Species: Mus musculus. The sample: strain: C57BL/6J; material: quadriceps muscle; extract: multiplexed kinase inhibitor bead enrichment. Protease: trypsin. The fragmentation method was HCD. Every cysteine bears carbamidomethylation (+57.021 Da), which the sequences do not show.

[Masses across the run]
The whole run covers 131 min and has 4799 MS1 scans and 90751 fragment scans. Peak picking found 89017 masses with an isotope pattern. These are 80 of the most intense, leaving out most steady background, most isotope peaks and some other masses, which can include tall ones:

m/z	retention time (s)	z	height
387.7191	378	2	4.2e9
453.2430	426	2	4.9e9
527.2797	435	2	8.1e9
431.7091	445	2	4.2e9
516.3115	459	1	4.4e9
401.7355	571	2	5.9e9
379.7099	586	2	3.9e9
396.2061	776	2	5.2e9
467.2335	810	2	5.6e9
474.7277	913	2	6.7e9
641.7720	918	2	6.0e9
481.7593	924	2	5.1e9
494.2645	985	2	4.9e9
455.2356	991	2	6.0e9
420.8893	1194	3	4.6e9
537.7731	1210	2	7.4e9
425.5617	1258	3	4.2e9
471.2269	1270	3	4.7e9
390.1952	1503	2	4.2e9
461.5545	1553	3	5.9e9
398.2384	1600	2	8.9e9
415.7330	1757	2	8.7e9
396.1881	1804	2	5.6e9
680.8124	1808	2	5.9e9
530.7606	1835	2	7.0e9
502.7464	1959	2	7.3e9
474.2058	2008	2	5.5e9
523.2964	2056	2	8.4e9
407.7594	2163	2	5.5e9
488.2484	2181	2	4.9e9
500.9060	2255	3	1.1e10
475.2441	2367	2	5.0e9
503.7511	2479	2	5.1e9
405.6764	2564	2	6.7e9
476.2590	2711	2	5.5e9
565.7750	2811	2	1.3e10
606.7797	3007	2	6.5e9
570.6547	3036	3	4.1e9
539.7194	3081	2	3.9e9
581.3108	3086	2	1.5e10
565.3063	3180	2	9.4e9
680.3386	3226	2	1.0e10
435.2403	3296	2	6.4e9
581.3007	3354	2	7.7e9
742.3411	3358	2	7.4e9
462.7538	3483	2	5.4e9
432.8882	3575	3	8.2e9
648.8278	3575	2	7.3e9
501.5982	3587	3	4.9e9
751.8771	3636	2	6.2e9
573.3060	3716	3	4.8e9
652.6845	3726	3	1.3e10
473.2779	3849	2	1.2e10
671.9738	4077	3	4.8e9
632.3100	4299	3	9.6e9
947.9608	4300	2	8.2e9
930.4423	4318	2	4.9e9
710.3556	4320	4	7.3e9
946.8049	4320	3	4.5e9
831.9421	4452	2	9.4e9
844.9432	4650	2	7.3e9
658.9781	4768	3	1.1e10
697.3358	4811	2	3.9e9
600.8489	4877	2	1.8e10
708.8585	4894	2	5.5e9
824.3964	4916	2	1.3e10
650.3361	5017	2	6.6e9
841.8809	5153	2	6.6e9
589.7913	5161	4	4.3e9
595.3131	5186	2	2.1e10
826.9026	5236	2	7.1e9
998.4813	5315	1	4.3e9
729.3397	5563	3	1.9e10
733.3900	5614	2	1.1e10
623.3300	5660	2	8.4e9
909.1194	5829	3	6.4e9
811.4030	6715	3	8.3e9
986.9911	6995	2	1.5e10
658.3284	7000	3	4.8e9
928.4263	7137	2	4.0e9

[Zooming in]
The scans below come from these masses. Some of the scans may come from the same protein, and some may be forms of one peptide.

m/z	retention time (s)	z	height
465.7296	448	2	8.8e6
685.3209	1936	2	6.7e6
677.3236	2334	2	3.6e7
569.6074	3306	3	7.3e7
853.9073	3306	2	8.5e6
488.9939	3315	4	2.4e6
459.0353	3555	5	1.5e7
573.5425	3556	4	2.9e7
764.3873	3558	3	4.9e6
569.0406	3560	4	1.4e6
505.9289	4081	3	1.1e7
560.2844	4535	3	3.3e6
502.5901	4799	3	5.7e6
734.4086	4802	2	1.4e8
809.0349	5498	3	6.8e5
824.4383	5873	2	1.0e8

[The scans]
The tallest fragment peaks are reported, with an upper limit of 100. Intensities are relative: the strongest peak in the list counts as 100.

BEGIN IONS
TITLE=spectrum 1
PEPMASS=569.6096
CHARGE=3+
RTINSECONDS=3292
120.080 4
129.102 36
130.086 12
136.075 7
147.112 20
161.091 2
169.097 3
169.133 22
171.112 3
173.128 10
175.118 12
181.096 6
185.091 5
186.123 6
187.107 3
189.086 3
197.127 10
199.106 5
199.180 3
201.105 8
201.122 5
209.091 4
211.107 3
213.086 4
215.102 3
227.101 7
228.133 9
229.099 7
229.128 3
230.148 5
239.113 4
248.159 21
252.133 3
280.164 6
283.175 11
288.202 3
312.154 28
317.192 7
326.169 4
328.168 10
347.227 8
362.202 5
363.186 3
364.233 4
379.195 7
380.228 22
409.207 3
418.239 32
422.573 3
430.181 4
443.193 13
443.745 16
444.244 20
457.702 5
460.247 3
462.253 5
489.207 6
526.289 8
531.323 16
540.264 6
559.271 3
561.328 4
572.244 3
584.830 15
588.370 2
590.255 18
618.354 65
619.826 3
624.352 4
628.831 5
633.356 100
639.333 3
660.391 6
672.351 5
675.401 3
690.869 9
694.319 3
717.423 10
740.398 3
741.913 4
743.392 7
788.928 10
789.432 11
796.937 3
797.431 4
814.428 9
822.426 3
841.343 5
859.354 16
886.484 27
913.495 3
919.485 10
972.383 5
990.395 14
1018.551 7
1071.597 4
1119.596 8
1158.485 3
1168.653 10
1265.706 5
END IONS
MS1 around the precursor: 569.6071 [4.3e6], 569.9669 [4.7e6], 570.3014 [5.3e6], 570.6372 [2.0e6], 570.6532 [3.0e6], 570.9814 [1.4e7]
Match: TSYHTPGDMVSITAAR, secure
Peak assignments:
136.075 → immonium Y
161.091 → a2
175.118 → y1
189.086 → b2
229.128 → y2-NH3
317.192 → y3
418.239 → y4
430.181 → b8++
489.207 → b4
531.323 → y5
572.244 → b5-H2O
590.255 → b5
618.354 → y6
717.423 → y7
841.343 → b8-H2O
859.354 → b8
972.383 → b9-H2O
990.395 → b9
1158.485 → b11-H2O
Probable co-eluting peptide: MPVDPPGKPEVVDVTK (3+), giving y1 147.112, b2 229.099, y2 248.159, b3 328.168, y3 347.227, b4 443.193, y4 462.253, y6 660.391, b7 694.319, y7 789.432, y8 886.484, y10 1071.597, y11 1168.653, y12 1265.706

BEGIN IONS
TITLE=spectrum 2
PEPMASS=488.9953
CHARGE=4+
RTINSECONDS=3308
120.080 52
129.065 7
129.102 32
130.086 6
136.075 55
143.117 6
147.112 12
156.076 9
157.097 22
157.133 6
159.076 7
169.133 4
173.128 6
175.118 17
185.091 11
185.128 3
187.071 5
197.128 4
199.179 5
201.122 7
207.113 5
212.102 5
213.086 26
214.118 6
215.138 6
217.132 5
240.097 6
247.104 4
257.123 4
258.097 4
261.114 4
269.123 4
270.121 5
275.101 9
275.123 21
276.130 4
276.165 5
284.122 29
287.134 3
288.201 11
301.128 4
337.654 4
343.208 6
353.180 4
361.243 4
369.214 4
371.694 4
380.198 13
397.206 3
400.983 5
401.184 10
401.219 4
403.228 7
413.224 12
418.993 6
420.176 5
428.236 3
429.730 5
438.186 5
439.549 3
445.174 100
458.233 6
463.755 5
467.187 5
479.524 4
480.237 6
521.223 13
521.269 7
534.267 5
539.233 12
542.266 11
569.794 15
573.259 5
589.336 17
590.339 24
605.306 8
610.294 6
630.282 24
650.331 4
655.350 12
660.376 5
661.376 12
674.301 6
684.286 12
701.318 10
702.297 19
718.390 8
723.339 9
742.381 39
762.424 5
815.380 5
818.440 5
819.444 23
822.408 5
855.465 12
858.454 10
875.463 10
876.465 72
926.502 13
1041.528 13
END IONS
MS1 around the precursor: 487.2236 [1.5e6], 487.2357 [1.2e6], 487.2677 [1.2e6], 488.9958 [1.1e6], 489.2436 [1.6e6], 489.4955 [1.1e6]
Match: HHYTYLPDALSLEHTR, secure
Peak assignments:
136.075 → immonium Y
175.118 → y1
207.113 → y3++
261.114 → b4-H2O++
270.121 → b4++
275.123 → b2
276.165 → y2
284.122 → internal PDA
371.694 → y6++
380.198 → y10+++
397.206 → internal LPDA
413.224 → y3
420.176 → b3-H2O
428.236 → y7++
438.186 → b3
463.755 → y8++
521.223 → b4-H2O
521.269 → y9++
539.233 → b4
542.266 → y4
569.794 → y10++
655.350 → y5
674.301 → a5
684.286 → b5-H2O
702.297 → b5
742.381 → y6
815.380 → b6
855.465 → y7
926.502 → y8
1041.528 → y9

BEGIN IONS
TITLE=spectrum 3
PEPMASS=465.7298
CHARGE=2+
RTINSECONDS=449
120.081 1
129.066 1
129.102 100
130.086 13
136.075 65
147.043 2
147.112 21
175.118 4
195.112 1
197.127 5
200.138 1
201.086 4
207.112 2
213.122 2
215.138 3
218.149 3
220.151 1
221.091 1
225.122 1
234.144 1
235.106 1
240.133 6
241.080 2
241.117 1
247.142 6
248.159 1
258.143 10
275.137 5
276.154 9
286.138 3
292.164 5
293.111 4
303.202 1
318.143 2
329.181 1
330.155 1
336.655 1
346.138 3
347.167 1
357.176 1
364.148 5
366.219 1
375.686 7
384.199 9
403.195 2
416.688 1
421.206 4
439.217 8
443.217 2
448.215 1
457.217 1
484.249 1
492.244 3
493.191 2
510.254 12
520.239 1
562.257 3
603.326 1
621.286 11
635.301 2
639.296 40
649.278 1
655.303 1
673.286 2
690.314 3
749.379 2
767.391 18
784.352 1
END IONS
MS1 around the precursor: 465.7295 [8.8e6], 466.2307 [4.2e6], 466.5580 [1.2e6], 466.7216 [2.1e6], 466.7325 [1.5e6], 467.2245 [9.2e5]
Match: YKEAYEK, secure
Peak assignments:
129.102 → y1-H2O
130.086 → y1-NH3
136.075 → immonium Y
147.112 → y1
201.086 → internal EA
207.112 → internal AY-CO
235.106 → internal AY
258.143 → y2-H2O
275.137 → b2-NH3
276.154 → y2
292.164 → b2
293.111 → internal YE
329.181 → internal KEA
346.138 → internal EAY-H2O
364.148 → internal EAY
375.686 → y6-NH3++
384.199 → y6++
403.195 → b3-H2O
421.206 → b3
439.217 → y3
457.217 → precursor-NH3++
492.244 → b4
493.191 → internal EAYE
510.254 → y4
621.286 → y5-H2O
639.296 → y5
655.303 → b5
749.379 → y6-H2O
767.391 → y6
784.352 → b6

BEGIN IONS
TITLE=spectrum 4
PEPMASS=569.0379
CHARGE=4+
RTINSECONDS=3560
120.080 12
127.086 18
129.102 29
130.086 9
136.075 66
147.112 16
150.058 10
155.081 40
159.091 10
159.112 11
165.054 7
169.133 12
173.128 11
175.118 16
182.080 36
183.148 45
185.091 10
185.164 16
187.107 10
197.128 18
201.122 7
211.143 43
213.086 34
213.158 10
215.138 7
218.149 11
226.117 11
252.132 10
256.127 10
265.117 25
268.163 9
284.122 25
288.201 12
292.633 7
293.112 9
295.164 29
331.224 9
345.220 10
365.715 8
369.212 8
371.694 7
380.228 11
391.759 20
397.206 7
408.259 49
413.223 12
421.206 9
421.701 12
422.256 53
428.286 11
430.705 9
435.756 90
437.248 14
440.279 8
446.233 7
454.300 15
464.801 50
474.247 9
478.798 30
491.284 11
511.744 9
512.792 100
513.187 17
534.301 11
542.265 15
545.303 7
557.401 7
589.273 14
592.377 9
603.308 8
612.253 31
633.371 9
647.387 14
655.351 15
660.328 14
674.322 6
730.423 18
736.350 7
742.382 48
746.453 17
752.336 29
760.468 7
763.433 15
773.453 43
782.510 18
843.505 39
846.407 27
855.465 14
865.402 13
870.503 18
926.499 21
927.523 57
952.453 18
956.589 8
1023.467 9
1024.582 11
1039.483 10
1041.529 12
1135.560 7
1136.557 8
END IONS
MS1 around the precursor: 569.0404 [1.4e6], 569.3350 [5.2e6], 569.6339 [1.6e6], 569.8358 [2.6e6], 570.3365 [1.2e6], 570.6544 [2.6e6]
Match: QPLHHYT(-h2o)YLPDALSLEHTR, outside chance; QPLHHYTYLPD(-h2o)ALSLEHTR, outside chance
Peak assignments, assuming the first:
136.075 → immonium Y
175.118 → y1
226.117 → b2
371.694 → y6++
413.223 → y3
421.206 → b7-H2O++
421.701 → b7-NH3++
511.744 → b8++
542.265 → y4
655.351 → y5
674.322 → b11++
742.382 → y6
855.465 → y7
926.499 → y8
1041.529 → y9
1135.560 → b9
1136.557 → b9 isotope

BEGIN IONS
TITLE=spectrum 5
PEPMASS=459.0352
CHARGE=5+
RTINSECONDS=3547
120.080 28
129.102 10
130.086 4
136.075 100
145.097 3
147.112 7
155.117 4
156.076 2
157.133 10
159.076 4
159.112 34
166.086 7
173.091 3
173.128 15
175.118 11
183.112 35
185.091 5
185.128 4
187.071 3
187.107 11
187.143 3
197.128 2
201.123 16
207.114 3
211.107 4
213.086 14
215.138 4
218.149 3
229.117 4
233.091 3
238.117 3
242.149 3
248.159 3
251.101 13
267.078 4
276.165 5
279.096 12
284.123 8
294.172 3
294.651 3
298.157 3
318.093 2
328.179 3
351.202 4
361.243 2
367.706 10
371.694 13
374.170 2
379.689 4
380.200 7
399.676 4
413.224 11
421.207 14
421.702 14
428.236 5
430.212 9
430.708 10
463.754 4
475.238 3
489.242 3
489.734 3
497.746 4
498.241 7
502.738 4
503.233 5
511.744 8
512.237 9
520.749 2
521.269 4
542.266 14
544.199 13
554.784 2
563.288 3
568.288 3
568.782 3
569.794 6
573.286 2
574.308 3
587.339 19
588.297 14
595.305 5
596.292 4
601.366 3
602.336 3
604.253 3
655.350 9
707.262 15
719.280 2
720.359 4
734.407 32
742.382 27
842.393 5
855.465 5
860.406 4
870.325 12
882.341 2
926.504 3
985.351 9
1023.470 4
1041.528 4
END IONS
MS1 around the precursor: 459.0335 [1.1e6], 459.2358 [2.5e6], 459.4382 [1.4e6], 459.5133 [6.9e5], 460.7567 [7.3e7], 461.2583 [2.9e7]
Against scan 2, the neutral mass is about 338.19 Da heavier. Recurring here: that scan's y7, y7++, y8, y8++, y9, y9++, y10++ and y10+++.
Match: QPLHHYTYLPDALSLEHTR, secure
Peak assignments:
136.075 → immonium Y
175.118 → y1
207.114 → y3++
276.165 → y2
284.123 → internal PDA
298.157 → b5-H2O++
328.179 → y5++
371.694 → y6++
379.689 → b6-H2O++
380.200 → y10+++
413.224 → y3
428.236 → y7++
430.212 → b7-H2O++
430.708 → b7-NH3++
463.754 → y8++
511.744 → b8-H2O++
512.237 → b8-NH3++
520.749 → b8++
521.269 → y9++
542.266 → y4
568.288 → b9-H2O++
568.782 → b9-NH3++
569.794 → y10++
595.305 → b5-H2O
596.292 → b5-NH3
655.350 → y5
742.382 → y6
855.465 → y7
860.406 → b7-NH3
926.504 → y8
1023.470 → b8-NH3
1041.528 → y9

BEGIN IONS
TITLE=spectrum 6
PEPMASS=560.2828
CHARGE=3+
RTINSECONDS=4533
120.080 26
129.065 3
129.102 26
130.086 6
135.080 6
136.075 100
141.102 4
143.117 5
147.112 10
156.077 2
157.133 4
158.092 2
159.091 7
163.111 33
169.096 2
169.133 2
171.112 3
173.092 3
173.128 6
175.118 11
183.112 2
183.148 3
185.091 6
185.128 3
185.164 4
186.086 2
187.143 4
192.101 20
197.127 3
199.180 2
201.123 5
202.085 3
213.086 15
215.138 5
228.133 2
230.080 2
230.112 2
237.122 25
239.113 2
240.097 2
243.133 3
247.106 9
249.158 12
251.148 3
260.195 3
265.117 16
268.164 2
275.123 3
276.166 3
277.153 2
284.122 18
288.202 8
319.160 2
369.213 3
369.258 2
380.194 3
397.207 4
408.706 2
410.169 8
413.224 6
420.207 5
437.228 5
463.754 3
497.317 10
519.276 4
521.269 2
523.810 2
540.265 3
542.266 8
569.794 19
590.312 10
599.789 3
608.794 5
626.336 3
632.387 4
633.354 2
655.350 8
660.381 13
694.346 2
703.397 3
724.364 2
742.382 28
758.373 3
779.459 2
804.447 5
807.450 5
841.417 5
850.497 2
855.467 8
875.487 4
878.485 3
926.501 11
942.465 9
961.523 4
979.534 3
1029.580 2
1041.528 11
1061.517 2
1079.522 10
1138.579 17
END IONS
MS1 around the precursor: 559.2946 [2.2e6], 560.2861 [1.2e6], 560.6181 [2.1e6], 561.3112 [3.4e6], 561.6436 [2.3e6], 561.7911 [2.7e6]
Relative to scan 2, the neutral mass is about 274.13 Da lighter. Shared peaks include scan 2's y5, y6, y7, y8, y8++, y9, y9++ and y10++.
Match: YTYLPDALSLEHTR, secure
Peak assignments:
136.075 → immonium Y
157.133 → internal AL-CO
158.092 → y1-NH3
173.128 → internal LS-CO
175.118 → y1
183.112 → internal LS-H2O
185.091 → internal PD-CO
185.128 → internal AL
201.123 → internal LS
213.086 → internal PD
215.138 → internal LE-CO
237.122 → a2
239.113 → internal HT
243.133 → internal LE
247.106 → b2-H2O
249.158 → internal YL-CO
265.117 → b2
276.166 → y2
277.153 → internal YL
284.122 → internal PDA
380.194 → internal LEH
397.207 → internal LPDA
410.169 → b3-H2O
413.224 → y3
463.754 → y8++
521.269 → y9++
542.266 → y4
569.794 → y10++
626.336 → y11++
655.350 → y5
724.364 → y6-H2O
742.382 → y6
855.467 → y7
926.501 → y8
1041.528 → y9
1138.579 → y10

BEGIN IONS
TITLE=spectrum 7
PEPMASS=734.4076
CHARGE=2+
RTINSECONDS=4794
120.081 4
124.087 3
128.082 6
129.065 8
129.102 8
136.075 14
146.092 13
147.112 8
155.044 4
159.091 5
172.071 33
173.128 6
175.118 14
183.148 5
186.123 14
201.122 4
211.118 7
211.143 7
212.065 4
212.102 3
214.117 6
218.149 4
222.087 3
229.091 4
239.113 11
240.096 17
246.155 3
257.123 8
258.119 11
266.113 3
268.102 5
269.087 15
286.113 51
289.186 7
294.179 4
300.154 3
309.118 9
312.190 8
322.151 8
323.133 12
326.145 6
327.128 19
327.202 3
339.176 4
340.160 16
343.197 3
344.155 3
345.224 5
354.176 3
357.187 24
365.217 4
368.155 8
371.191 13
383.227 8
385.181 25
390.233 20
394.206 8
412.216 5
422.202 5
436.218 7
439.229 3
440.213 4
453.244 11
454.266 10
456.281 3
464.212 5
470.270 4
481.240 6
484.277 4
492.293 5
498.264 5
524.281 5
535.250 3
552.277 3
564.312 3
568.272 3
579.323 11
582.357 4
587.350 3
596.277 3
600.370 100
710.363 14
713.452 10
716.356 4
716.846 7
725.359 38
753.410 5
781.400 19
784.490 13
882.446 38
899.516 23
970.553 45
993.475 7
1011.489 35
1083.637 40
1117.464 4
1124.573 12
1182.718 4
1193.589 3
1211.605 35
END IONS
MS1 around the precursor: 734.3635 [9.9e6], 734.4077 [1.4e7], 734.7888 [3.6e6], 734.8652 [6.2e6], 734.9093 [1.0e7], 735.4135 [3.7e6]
Match: GNNVLADAIPITAAK, secure
Peak assignments:
129.102 → y1-H2O
147.112 → y1
155.044 → b2-NH3
172.071 → b2
183.148 → internal IP-CO
186.123 → internal NV-CO
201.122 → y2-NH3
211.143 → internal IP
214.117 → internal NV
218.149 → y2
229.091 → internal NN
258.119 → a3
268.102 → b3-H2O
269.087 → b3-NH3
286.113 → b3
289.186 → y3
294.179 → internal PIT-H2O
300.154 → internal LAD
312.190 → internal PIT
327.202 → internal NVL
357.187 → a4
368.155 → b4-NH3
371.191 → internal LADA
383.227 → internal PITA
385.181 → b4
390.233 → y4
454.266 → internal PITAA
470.270 → a5
481.240 → b5-NH3
498.264 → b5
552.277 → b6-NH3
582.357 → y6-H2O
600.370 → y6
713.452 → y7
784.490 → y8
899.516 → y9
970.553 → y10
1083.637 → y11
Probable co-eluting peptide: QQSLETAMSFVAR (2+), giving y1 175.118, y2 246.155, b2 257.123, b3 344.155, y3 345.224, y4 492.293, y5 579.323, y6 710.363, y7 781.400, y8 882.446, y9 1011.489, y10 1124.573, y11 1211.605

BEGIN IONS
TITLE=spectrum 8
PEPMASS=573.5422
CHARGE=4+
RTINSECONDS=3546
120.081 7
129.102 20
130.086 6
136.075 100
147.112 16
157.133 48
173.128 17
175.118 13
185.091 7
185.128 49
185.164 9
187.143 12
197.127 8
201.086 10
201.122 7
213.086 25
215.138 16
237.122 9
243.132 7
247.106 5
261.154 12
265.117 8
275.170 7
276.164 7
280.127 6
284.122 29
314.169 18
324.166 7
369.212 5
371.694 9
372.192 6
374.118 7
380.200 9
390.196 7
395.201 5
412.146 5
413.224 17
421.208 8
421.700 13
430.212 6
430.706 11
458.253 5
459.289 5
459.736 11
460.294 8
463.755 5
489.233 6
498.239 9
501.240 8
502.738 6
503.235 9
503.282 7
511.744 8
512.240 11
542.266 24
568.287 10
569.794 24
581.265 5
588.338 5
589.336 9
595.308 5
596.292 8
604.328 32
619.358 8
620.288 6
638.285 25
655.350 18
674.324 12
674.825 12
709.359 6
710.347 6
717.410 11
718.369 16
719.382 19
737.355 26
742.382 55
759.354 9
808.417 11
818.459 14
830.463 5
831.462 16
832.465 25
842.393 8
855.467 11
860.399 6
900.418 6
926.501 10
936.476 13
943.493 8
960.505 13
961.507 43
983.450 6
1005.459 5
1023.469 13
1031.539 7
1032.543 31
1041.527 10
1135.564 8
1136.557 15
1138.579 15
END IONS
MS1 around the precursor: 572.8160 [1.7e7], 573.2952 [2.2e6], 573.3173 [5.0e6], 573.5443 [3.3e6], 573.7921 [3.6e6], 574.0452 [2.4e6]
The same neutral mass as scan 5, at another charge and at about the same time. Shared peaks include scan 5's y6, y6++, y7, y8, y8++, y9, y10++ and y10+++.
Match: QPLHHYTYLPDALSLEHTR, secure
Peak assignments:
136.075 → immonium Y
175.118 → y1
276.164 → y2
284.122 → internal PDA
371.694 → y6++
380.200 → y10+++
413.224 → y3
430.212 → b7-H2O++
430.706 → b7-NH3++
458.253 → b4-H2O
463.755 → y8++
489.233 → internal YLPD
511.744 → b8-H2O++
512.240 → b8-NH3++
542.266 → y4
568.287 → b9-H2O++
569.794 → y10++
595.308 → b5-H2O
596.292 → b5-NH3
655.350 → y5
674.324 → b11-H2O++
674.825 → b11-H2O++ isotope
742.382 → y6
759.354 → b6-NH3
855.467 → y7
860.399 → b7-NH3
926.501 → y8
1023.469 → b8-NH3
1041.527 → y9
1135.564 → b9-H2O
1136.557 → b9-NH3
1138.579 → y10
Probable co-eluting peptide: SVHADAGVYTITLENK (3+), giving y1 147.112, y2 261.154, b3 324.166, y3 390.196, b4 395.201, y4 503.282, b6 581.265, y5 604.328, b7 638.285, y6 717.410, b8 737.355, y7 818.459, b9 900.418

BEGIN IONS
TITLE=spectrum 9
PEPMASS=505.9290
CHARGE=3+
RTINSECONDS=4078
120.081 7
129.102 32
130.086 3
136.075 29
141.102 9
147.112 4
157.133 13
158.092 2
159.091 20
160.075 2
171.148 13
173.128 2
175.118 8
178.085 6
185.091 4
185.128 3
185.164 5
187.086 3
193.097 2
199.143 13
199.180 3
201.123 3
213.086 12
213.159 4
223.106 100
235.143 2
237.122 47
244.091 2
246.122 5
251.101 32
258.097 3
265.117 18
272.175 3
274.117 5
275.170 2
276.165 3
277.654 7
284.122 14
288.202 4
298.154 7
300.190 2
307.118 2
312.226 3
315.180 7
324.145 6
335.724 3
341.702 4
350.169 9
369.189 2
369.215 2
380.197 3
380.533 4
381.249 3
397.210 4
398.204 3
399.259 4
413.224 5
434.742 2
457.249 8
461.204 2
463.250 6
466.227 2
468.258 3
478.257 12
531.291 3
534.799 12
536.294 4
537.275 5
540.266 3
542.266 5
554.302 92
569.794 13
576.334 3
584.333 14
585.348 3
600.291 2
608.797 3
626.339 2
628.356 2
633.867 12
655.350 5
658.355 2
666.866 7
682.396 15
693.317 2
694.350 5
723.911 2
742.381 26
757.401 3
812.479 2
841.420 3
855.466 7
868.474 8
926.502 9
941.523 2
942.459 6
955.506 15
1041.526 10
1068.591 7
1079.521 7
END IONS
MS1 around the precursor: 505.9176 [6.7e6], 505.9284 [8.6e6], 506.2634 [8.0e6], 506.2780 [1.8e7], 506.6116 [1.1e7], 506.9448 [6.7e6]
Compared with scan 6, the neutral mass is about 163.06 Da lighter. Recurring here: scan 6's y4, y5, y6, y7, y8, y9, y10++ and y11++.
Match: TYLPDALSLEHTR, secure
Peak assignments:
136.075 → immonium Y
158.092 → y1-NH3
175.118 → y1
237.122 → a2
265.117 → b2
276.165 → y2
284.122 → internal PDA
380.197 → y10+++
380.533 → y10+++ isotope
397.210 → internal LPDA
413.224 → y3
542.266 → y4
569.794 → y10++
626.339 → y11++
655.350 → y5
742.381 → y6
855.466 → y7
926.502 → y8
1041.526 → y9

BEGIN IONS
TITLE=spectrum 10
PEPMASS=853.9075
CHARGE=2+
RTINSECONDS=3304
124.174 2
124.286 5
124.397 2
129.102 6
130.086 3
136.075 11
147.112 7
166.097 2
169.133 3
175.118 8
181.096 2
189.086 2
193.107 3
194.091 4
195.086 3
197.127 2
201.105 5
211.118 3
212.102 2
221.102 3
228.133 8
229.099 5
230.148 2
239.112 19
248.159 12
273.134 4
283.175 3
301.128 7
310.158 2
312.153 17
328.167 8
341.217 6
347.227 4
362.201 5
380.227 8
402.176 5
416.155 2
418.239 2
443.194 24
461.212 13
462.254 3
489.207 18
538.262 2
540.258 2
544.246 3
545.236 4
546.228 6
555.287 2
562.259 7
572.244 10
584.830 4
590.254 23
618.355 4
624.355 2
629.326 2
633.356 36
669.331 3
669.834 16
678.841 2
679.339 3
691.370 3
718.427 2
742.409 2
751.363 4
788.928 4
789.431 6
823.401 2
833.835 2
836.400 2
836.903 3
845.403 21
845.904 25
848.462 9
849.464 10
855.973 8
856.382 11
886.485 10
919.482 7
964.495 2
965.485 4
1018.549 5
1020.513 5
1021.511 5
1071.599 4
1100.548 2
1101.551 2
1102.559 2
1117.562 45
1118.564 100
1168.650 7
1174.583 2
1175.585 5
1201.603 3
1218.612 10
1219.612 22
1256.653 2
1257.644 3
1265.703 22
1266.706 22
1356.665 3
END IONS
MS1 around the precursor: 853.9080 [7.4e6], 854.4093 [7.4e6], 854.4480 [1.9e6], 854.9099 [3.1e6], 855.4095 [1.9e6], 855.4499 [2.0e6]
Same neutral mass as scan 1, in a different charge state and at about the same time. Recurring here: that scan's b2, b4, b5, y1, y4 and y6.
Match: TSYHTPGDMVSITAAR, secure
Peak assignments:
136.075 → immonium Y
175.118 → y1
189.086 → b2
402.176 → internal YHT
418.239 → y4
461.212 → a4
489.207 → b4
545.236 → b10++
562.259 → a5
572.244 → b5-H2O
590.254 → b5
618.355 → y6
669.331 → y13-H2O++
751.363 → y14-NH3++
845.403 → precursor-NH3++
845.904 → precursor-NH3++ isotope
848.462 → y8
849.464 → y8 isotope
1020.513 → y10
1021.511 → y10 isotope
1117.562 → y11
1218.612 → y12
Probable co-eluting peptide: MPVDPPGKPEVVDVTK (2+), giving y1 147.112, b2 229.099, y2 248.159, b3 328.167, y3 347.227, b4 443.194, y4 462.254, y7 789.431, y8 886.485, y10 1071.599, y11 1168.650, y12 1265.703

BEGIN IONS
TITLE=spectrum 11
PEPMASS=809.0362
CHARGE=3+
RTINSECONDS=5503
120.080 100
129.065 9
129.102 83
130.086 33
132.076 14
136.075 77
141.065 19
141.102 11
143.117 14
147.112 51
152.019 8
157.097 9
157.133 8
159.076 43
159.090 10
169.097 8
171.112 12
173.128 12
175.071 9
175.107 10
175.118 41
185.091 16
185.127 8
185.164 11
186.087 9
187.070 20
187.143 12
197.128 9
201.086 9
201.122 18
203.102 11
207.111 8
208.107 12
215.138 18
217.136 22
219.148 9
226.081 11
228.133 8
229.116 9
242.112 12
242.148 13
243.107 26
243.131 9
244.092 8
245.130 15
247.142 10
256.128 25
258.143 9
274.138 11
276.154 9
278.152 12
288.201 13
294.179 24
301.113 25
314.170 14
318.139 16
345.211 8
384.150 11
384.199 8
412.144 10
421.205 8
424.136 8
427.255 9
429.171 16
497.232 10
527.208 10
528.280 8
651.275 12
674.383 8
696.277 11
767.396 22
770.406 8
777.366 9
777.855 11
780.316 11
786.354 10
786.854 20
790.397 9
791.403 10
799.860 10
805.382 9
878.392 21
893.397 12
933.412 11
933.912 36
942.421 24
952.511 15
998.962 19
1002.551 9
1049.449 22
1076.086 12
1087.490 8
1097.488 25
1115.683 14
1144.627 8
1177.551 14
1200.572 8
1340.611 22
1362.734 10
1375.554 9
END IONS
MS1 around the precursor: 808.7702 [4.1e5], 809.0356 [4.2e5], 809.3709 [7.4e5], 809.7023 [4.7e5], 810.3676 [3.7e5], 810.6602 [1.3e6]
Match: N(deam)ANQIQSDNVYKDEYNSFFK, favoured; NAN(deam)QIQSDNVYKDEYNSFFK, outside chance
Peak assignments, assuming the first:
120.080 → immonium F
129.102 → y1-H2O
130.086 → y1-NH3
136.075 → immonium Y
147.112 → y1
159.076 → a2
187.070 → b2
256.128 → y4-NH3++
294.179 → y2
301.113 → b3
412.144 → b4-NH3
429.171 → b4
528.280 → y4
777.366 → y12++
805.382 → y6
878.392 → y14++
933.412 → y15-H2O++
933.912 → y15-NH3++
942.421 → y15++
998.962 → y16++
1049.449 → y8
1177.551 → y9
1340.611 → y10

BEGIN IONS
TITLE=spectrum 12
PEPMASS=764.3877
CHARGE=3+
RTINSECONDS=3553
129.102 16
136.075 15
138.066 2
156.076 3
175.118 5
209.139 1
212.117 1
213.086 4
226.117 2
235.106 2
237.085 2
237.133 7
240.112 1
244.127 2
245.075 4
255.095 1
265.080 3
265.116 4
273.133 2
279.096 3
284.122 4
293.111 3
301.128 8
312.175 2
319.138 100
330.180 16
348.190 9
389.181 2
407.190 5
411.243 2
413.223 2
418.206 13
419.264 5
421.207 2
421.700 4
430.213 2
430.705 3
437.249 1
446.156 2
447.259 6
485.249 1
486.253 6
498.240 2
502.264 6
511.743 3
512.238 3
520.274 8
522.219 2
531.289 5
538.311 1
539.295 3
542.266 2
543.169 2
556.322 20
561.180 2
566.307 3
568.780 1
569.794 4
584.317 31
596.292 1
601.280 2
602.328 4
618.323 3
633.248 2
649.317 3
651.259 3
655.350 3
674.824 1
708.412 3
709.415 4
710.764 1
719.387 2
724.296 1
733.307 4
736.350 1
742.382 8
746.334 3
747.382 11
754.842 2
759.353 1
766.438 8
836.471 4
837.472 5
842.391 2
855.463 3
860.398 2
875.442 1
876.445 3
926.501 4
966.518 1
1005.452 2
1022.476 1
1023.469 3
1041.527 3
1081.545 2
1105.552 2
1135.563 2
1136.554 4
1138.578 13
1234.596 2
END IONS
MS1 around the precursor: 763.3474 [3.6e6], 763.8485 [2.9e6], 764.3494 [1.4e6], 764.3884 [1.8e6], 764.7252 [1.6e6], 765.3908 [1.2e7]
Same neutral mass as scan 8, in a different charge state and at about the same time. The peaks in common include scan 8's y4, y5, y6, y7, y8, y9, y10 and y10++.
Match: QPLHHYTYLPDALSLEHTR, secure
Peak assignments:
136.075 → immonium Y
175.118 → y1
226.117 → b2
413.223 → y3
430.213 → b7-H2O++
430.705 → b7-NH3++
511.743 → b8-H2O++
512.238 → b8-NH3++
542.266 → y4
568.780 → b9-NH3++
569.794 → y10++
596.292 → b5-NH3
655.350 → y5
742.382 → y6
759.353 → b6-NH3
855.463 → y7
860.398 → b7-NH3
875.442 → b15++
926.501 → y8
1022.476 → b8-H2O
1023.469 → b8-NH3
1041.527 → y9
1135.563 → b9-H2O
1136.554 → b9-NH3
1138.578 → y10

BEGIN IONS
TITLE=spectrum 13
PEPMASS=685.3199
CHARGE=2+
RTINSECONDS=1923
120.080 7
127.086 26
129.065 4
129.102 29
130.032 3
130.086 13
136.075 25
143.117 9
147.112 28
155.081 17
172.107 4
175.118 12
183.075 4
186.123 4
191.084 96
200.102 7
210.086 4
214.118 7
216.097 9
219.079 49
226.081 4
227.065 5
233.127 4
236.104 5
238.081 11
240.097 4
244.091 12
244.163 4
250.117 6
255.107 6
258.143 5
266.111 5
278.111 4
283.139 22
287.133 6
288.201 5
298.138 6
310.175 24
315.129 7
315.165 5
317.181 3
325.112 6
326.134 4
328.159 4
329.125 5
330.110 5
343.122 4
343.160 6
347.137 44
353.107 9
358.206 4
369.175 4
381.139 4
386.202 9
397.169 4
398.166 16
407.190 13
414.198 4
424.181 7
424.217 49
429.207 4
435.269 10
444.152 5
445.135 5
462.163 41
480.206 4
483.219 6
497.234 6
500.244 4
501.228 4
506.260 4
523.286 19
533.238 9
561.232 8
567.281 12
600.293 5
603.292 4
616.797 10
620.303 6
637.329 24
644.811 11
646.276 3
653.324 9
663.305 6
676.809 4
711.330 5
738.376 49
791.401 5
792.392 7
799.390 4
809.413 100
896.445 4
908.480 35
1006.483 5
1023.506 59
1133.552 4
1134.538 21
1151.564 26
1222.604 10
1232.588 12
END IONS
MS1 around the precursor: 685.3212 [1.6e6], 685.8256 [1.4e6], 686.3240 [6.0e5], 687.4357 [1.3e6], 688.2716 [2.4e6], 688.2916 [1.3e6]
Match: M(ox)AQDVATNVNYK, secure
Peak assignments:
129.102 → y1-H2O
130.086 → y1-NH3
136.075 → immonium Y
147.112 → y1
155.081 → b2-CH4SO
172.107 → internal AQ-CO
186.123 → internal NV-CO
191.084 → a2
200.102 → internal AQ
214.118 → internal NV
216.097 → internal TN
219.079 → b2
244.091 → internal QD
250.117 → internal NY-CO
278.111 → internal NY
283.139 → b3-CH4SO
287.133 → internal ATN
310.175 → y2
315.129 → internal AQD
315.165 → internal TNV
328.159 → internal NVN
329.125 → b3-H2O
330.110 → b3-NH3
343.160 → internal QDV
347.137 → b3
386.202 → internal VATN
398.166 → b4-CH4SO
407.190 → y3-NH3
414.198 → internal AQDV
424.217 → y3
429.207 → internal TNVN
444.152 → b4-H2O
445.135 → b4-NH3
462.163 → b4
497.234 → b5-CH4SO
506.260 → y4-NH3
523.286 → y4
533.238 → a5
561.232 → b5
567.281 → y10-H2O++
603.292 → y11-NH3++
620.303 → y5-NH3
637.329 → y5
653.324 → precursor-CH4SO++
676.809 → precursor-NH3++
738.376 → y6
791.401 → y7-H2O
792.392 → y7-NH3
809.413 → y7
908.480 → y8
1006.483 → y9-NH3
1023.506 → y9
1133.552 → y10-H2O
1134.538 → y10-NH3
1151.564 → y10
1222.604 → y11

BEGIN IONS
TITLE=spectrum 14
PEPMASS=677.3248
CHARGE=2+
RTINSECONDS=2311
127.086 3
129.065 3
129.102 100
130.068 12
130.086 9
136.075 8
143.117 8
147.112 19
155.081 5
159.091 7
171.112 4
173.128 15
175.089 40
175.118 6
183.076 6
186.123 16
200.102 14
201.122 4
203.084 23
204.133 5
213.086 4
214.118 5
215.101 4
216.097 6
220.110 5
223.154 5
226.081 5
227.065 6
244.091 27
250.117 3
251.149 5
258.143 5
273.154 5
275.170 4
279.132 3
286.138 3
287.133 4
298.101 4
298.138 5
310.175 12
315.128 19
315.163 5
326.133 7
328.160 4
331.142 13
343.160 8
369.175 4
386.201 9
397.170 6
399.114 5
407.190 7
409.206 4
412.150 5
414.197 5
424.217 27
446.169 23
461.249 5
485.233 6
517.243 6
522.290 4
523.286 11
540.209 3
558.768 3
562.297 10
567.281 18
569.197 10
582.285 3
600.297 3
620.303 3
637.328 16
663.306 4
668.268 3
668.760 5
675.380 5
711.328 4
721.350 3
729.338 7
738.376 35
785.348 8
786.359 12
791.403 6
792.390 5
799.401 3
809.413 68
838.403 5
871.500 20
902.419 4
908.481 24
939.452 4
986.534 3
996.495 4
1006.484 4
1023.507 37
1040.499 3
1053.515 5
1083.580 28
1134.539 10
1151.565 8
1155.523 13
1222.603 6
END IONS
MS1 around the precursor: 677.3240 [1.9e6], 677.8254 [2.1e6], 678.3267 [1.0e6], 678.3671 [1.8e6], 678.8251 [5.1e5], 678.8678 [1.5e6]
Compared with scan 13, the neutral mass is about 15.99 Da lighter. The peaks in common include that scan's y4, y5, y6, y7, y8, y9, y10 and y11. Moved by the same mass: that scan's b2 to 203.084, b3 to 331.142, b4 to 446.169.
Match: MAQDVATNVNYK, secure
Peak assignments:
129.102 → y1-H2O
130.086 → y1-NH3
136.075 → immonium Y
143.117 → internal VA-CO
147.112 → y1
171.112 → internal VA
175.089 → a2
186.123 → internal NV-CO
200.102 → internal AQ
203.084 → b2
214.118 → internal NV
215.101 → internal DV
216.097 → internal TN
244.091 → internal QD
286.138 → internal DVA
287.133 → internal ATN
310.175 → y2
315.128 → internal AQD
315.163 → internal TNV
328.160 → internal NVN
331.142 → b3
343.160 → internal QDV
386.201 → internal VATN
407.190 → y3-NH3
414.197 → internal AQDV
424.217 → y3
446.169 → b4
523.286 → y4
567.281 → y10-H2O++
620.303 → y5-NH3
637.328 → y5
721.350 → y6-NH3
738.376 → y6
791.403 → y7-H2O
792.390 → y7-NH3
809.413 → y7
908.481 → y8
1006.484 → y9-NH3
1023.507 → y9
1134.539 → y10-NH3
1151.565 → y10
1222.603 → y11
Probable co-eluting peptide: TVDTTAEQTSFR (2+), giving y1 175.118, b2 201.122, y7 838.403, y8 939.452, y9 1040.499, y10 1155.523

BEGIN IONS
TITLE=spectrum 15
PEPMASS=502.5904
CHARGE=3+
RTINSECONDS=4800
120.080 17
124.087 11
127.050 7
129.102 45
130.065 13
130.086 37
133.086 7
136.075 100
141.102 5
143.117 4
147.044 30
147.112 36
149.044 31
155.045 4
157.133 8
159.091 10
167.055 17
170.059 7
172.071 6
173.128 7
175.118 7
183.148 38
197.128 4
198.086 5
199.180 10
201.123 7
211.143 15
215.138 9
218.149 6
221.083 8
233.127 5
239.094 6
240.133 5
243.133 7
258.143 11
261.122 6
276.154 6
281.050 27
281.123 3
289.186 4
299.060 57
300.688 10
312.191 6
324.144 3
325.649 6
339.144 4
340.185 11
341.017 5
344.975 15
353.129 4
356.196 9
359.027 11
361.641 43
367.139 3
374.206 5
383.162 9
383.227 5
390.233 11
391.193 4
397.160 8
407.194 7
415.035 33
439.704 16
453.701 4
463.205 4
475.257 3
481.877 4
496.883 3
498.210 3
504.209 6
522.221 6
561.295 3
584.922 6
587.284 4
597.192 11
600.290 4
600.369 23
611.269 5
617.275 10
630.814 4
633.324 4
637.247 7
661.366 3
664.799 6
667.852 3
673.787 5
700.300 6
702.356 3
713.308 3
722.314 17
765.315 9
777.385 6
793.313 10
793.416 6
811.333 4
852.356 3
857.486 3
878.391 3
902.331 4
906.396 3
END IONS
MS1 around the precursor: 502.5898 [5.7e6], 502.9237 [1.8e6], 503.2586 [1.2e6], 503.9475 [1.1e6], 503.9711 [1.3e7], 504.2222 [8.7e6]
Compared with scan 7, the neutral mass is about 37.95 Da heavier. The peaks in common include that scan's b2, y1, y2, y3, y4 and y6.
Match: GNNVLADAIPITAAK and a calcium ion in place of two protons (+37.947 Da), position not fixed by the fragments, probable
Peak assignments:
129.102 → y1-H2O
130.086 → y1-NH3
147.112 → y1
155.045 → b2-NH3
172.071 → b2
201.123 → y2-NH3
218.149 → y2
289.186 → y3
300.688 → y6++
390.233 → y4
561.295 → y11++
600.369 → y6
667.852 → y13++
765.315 → a8
793.313 → b8
906.396 → b9

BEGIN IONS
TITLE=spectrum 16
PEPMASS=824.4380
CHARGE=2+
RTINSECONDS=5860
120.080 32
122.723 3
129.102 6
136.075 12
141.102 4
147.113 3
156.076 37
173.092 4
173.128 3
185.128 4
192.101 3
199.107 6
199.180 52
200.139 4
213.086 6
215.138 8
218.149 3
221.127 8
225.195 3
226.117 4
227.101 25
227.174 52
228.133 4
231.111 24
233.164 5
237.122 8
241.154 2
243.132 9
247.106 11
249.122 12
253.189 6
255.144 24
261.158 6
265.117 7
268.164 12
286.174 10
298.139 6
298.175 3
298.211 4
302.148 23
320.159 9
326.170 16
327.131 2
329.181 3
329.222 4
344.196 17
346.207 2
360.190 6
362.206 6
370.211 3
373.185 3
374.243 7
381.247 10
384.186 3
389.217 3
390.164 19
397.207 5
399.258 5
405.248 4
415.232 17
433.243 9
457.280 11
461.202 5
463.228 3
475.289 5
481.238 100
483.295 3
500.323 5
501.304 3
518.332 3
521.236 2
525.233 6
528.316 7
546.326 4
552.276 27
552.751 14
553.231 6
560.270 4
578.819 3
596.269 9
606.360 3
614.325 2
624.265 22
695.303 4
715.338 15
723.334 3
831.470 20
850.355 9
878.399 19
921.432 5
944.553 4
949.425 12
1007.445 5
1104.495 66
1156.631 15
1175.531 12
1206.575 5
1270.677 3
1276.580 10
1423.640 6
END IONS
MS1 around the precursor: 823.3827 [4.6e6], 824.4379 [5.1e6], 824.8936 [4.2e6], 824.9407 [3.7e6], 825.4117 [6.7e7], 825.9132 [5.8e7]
Match: YTLNPDLPQFLQAK, probable
Peak assignments:
120.080 → immonium F
129.102 → y1-H2O
136.075 → immonium Y
147.113 → y1
200.139 → y2-H2O
218.149 → y2
237.122 → a2
247.106 → b2-H2O
265.117 → b2
329.181 → y3-NH3
346.207 → y3
360.190 → b3-H2O
578.819 → y10++
606.360 → y5
831.470 → y7
944.553 → y8
1156.631 → y10
1270.677 → y11

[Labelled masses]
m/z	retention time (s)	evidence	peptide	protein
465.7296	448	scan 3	YKEAYEK	Neb
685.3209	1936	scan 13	M(ox)AQDVATNVNYK	Neb
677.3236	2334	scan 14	MAQDVATNVNYK	Neb
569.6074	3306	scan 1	TSYHTPGDMVSITAAR	Neb
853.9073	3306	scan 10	TSYHTPGDMVSITAAR	Neb
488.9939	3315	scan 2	HHYTYLPDALSLEHTR	Neb
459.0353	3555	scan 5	QPLHHYTYLPDALSLEHTR	Neb
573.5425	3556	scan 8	QPLHHYTYLPDALSLEHTR	Neb
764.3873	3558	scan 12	QPLHHYTYLPDALSLEHTR	Neb
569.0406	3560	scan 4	QPLHHYT(-h2o)YLPDALSLEHTR (only a guess)	Neb, if the peptide is right
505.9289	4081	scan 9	TYLPDALSLEHTR	Neb
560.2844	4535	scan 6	YTYLPDALSLEHTR	Neb
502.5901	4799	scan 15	GNNVLADAIPITAAK, carrying a calcium ion in place of two protons (+37.947 Da) at an undetermined site	Neb
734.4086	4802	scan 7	GNNVLADAIPITAAK	Neb
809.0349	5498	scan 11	N(deam)ANQIQSDNVYKDEYNSFFK (site uncertain)	Neb
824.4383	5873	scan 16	YTLNPDLPQFLQAK	Neb

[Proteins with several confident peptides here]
- Scans 1, 2, 3, 5, 6, 7, 8, 9, 10, 11, 12, 13, 14, 15 and 16: 10 peptides of Nebulin (Neb, A0A571BF58). These scans cover residues 1267-1280, 1302-1316, 1327-1333 and 1374-1440 of its 7523 residues. Scan 4 may belong here too.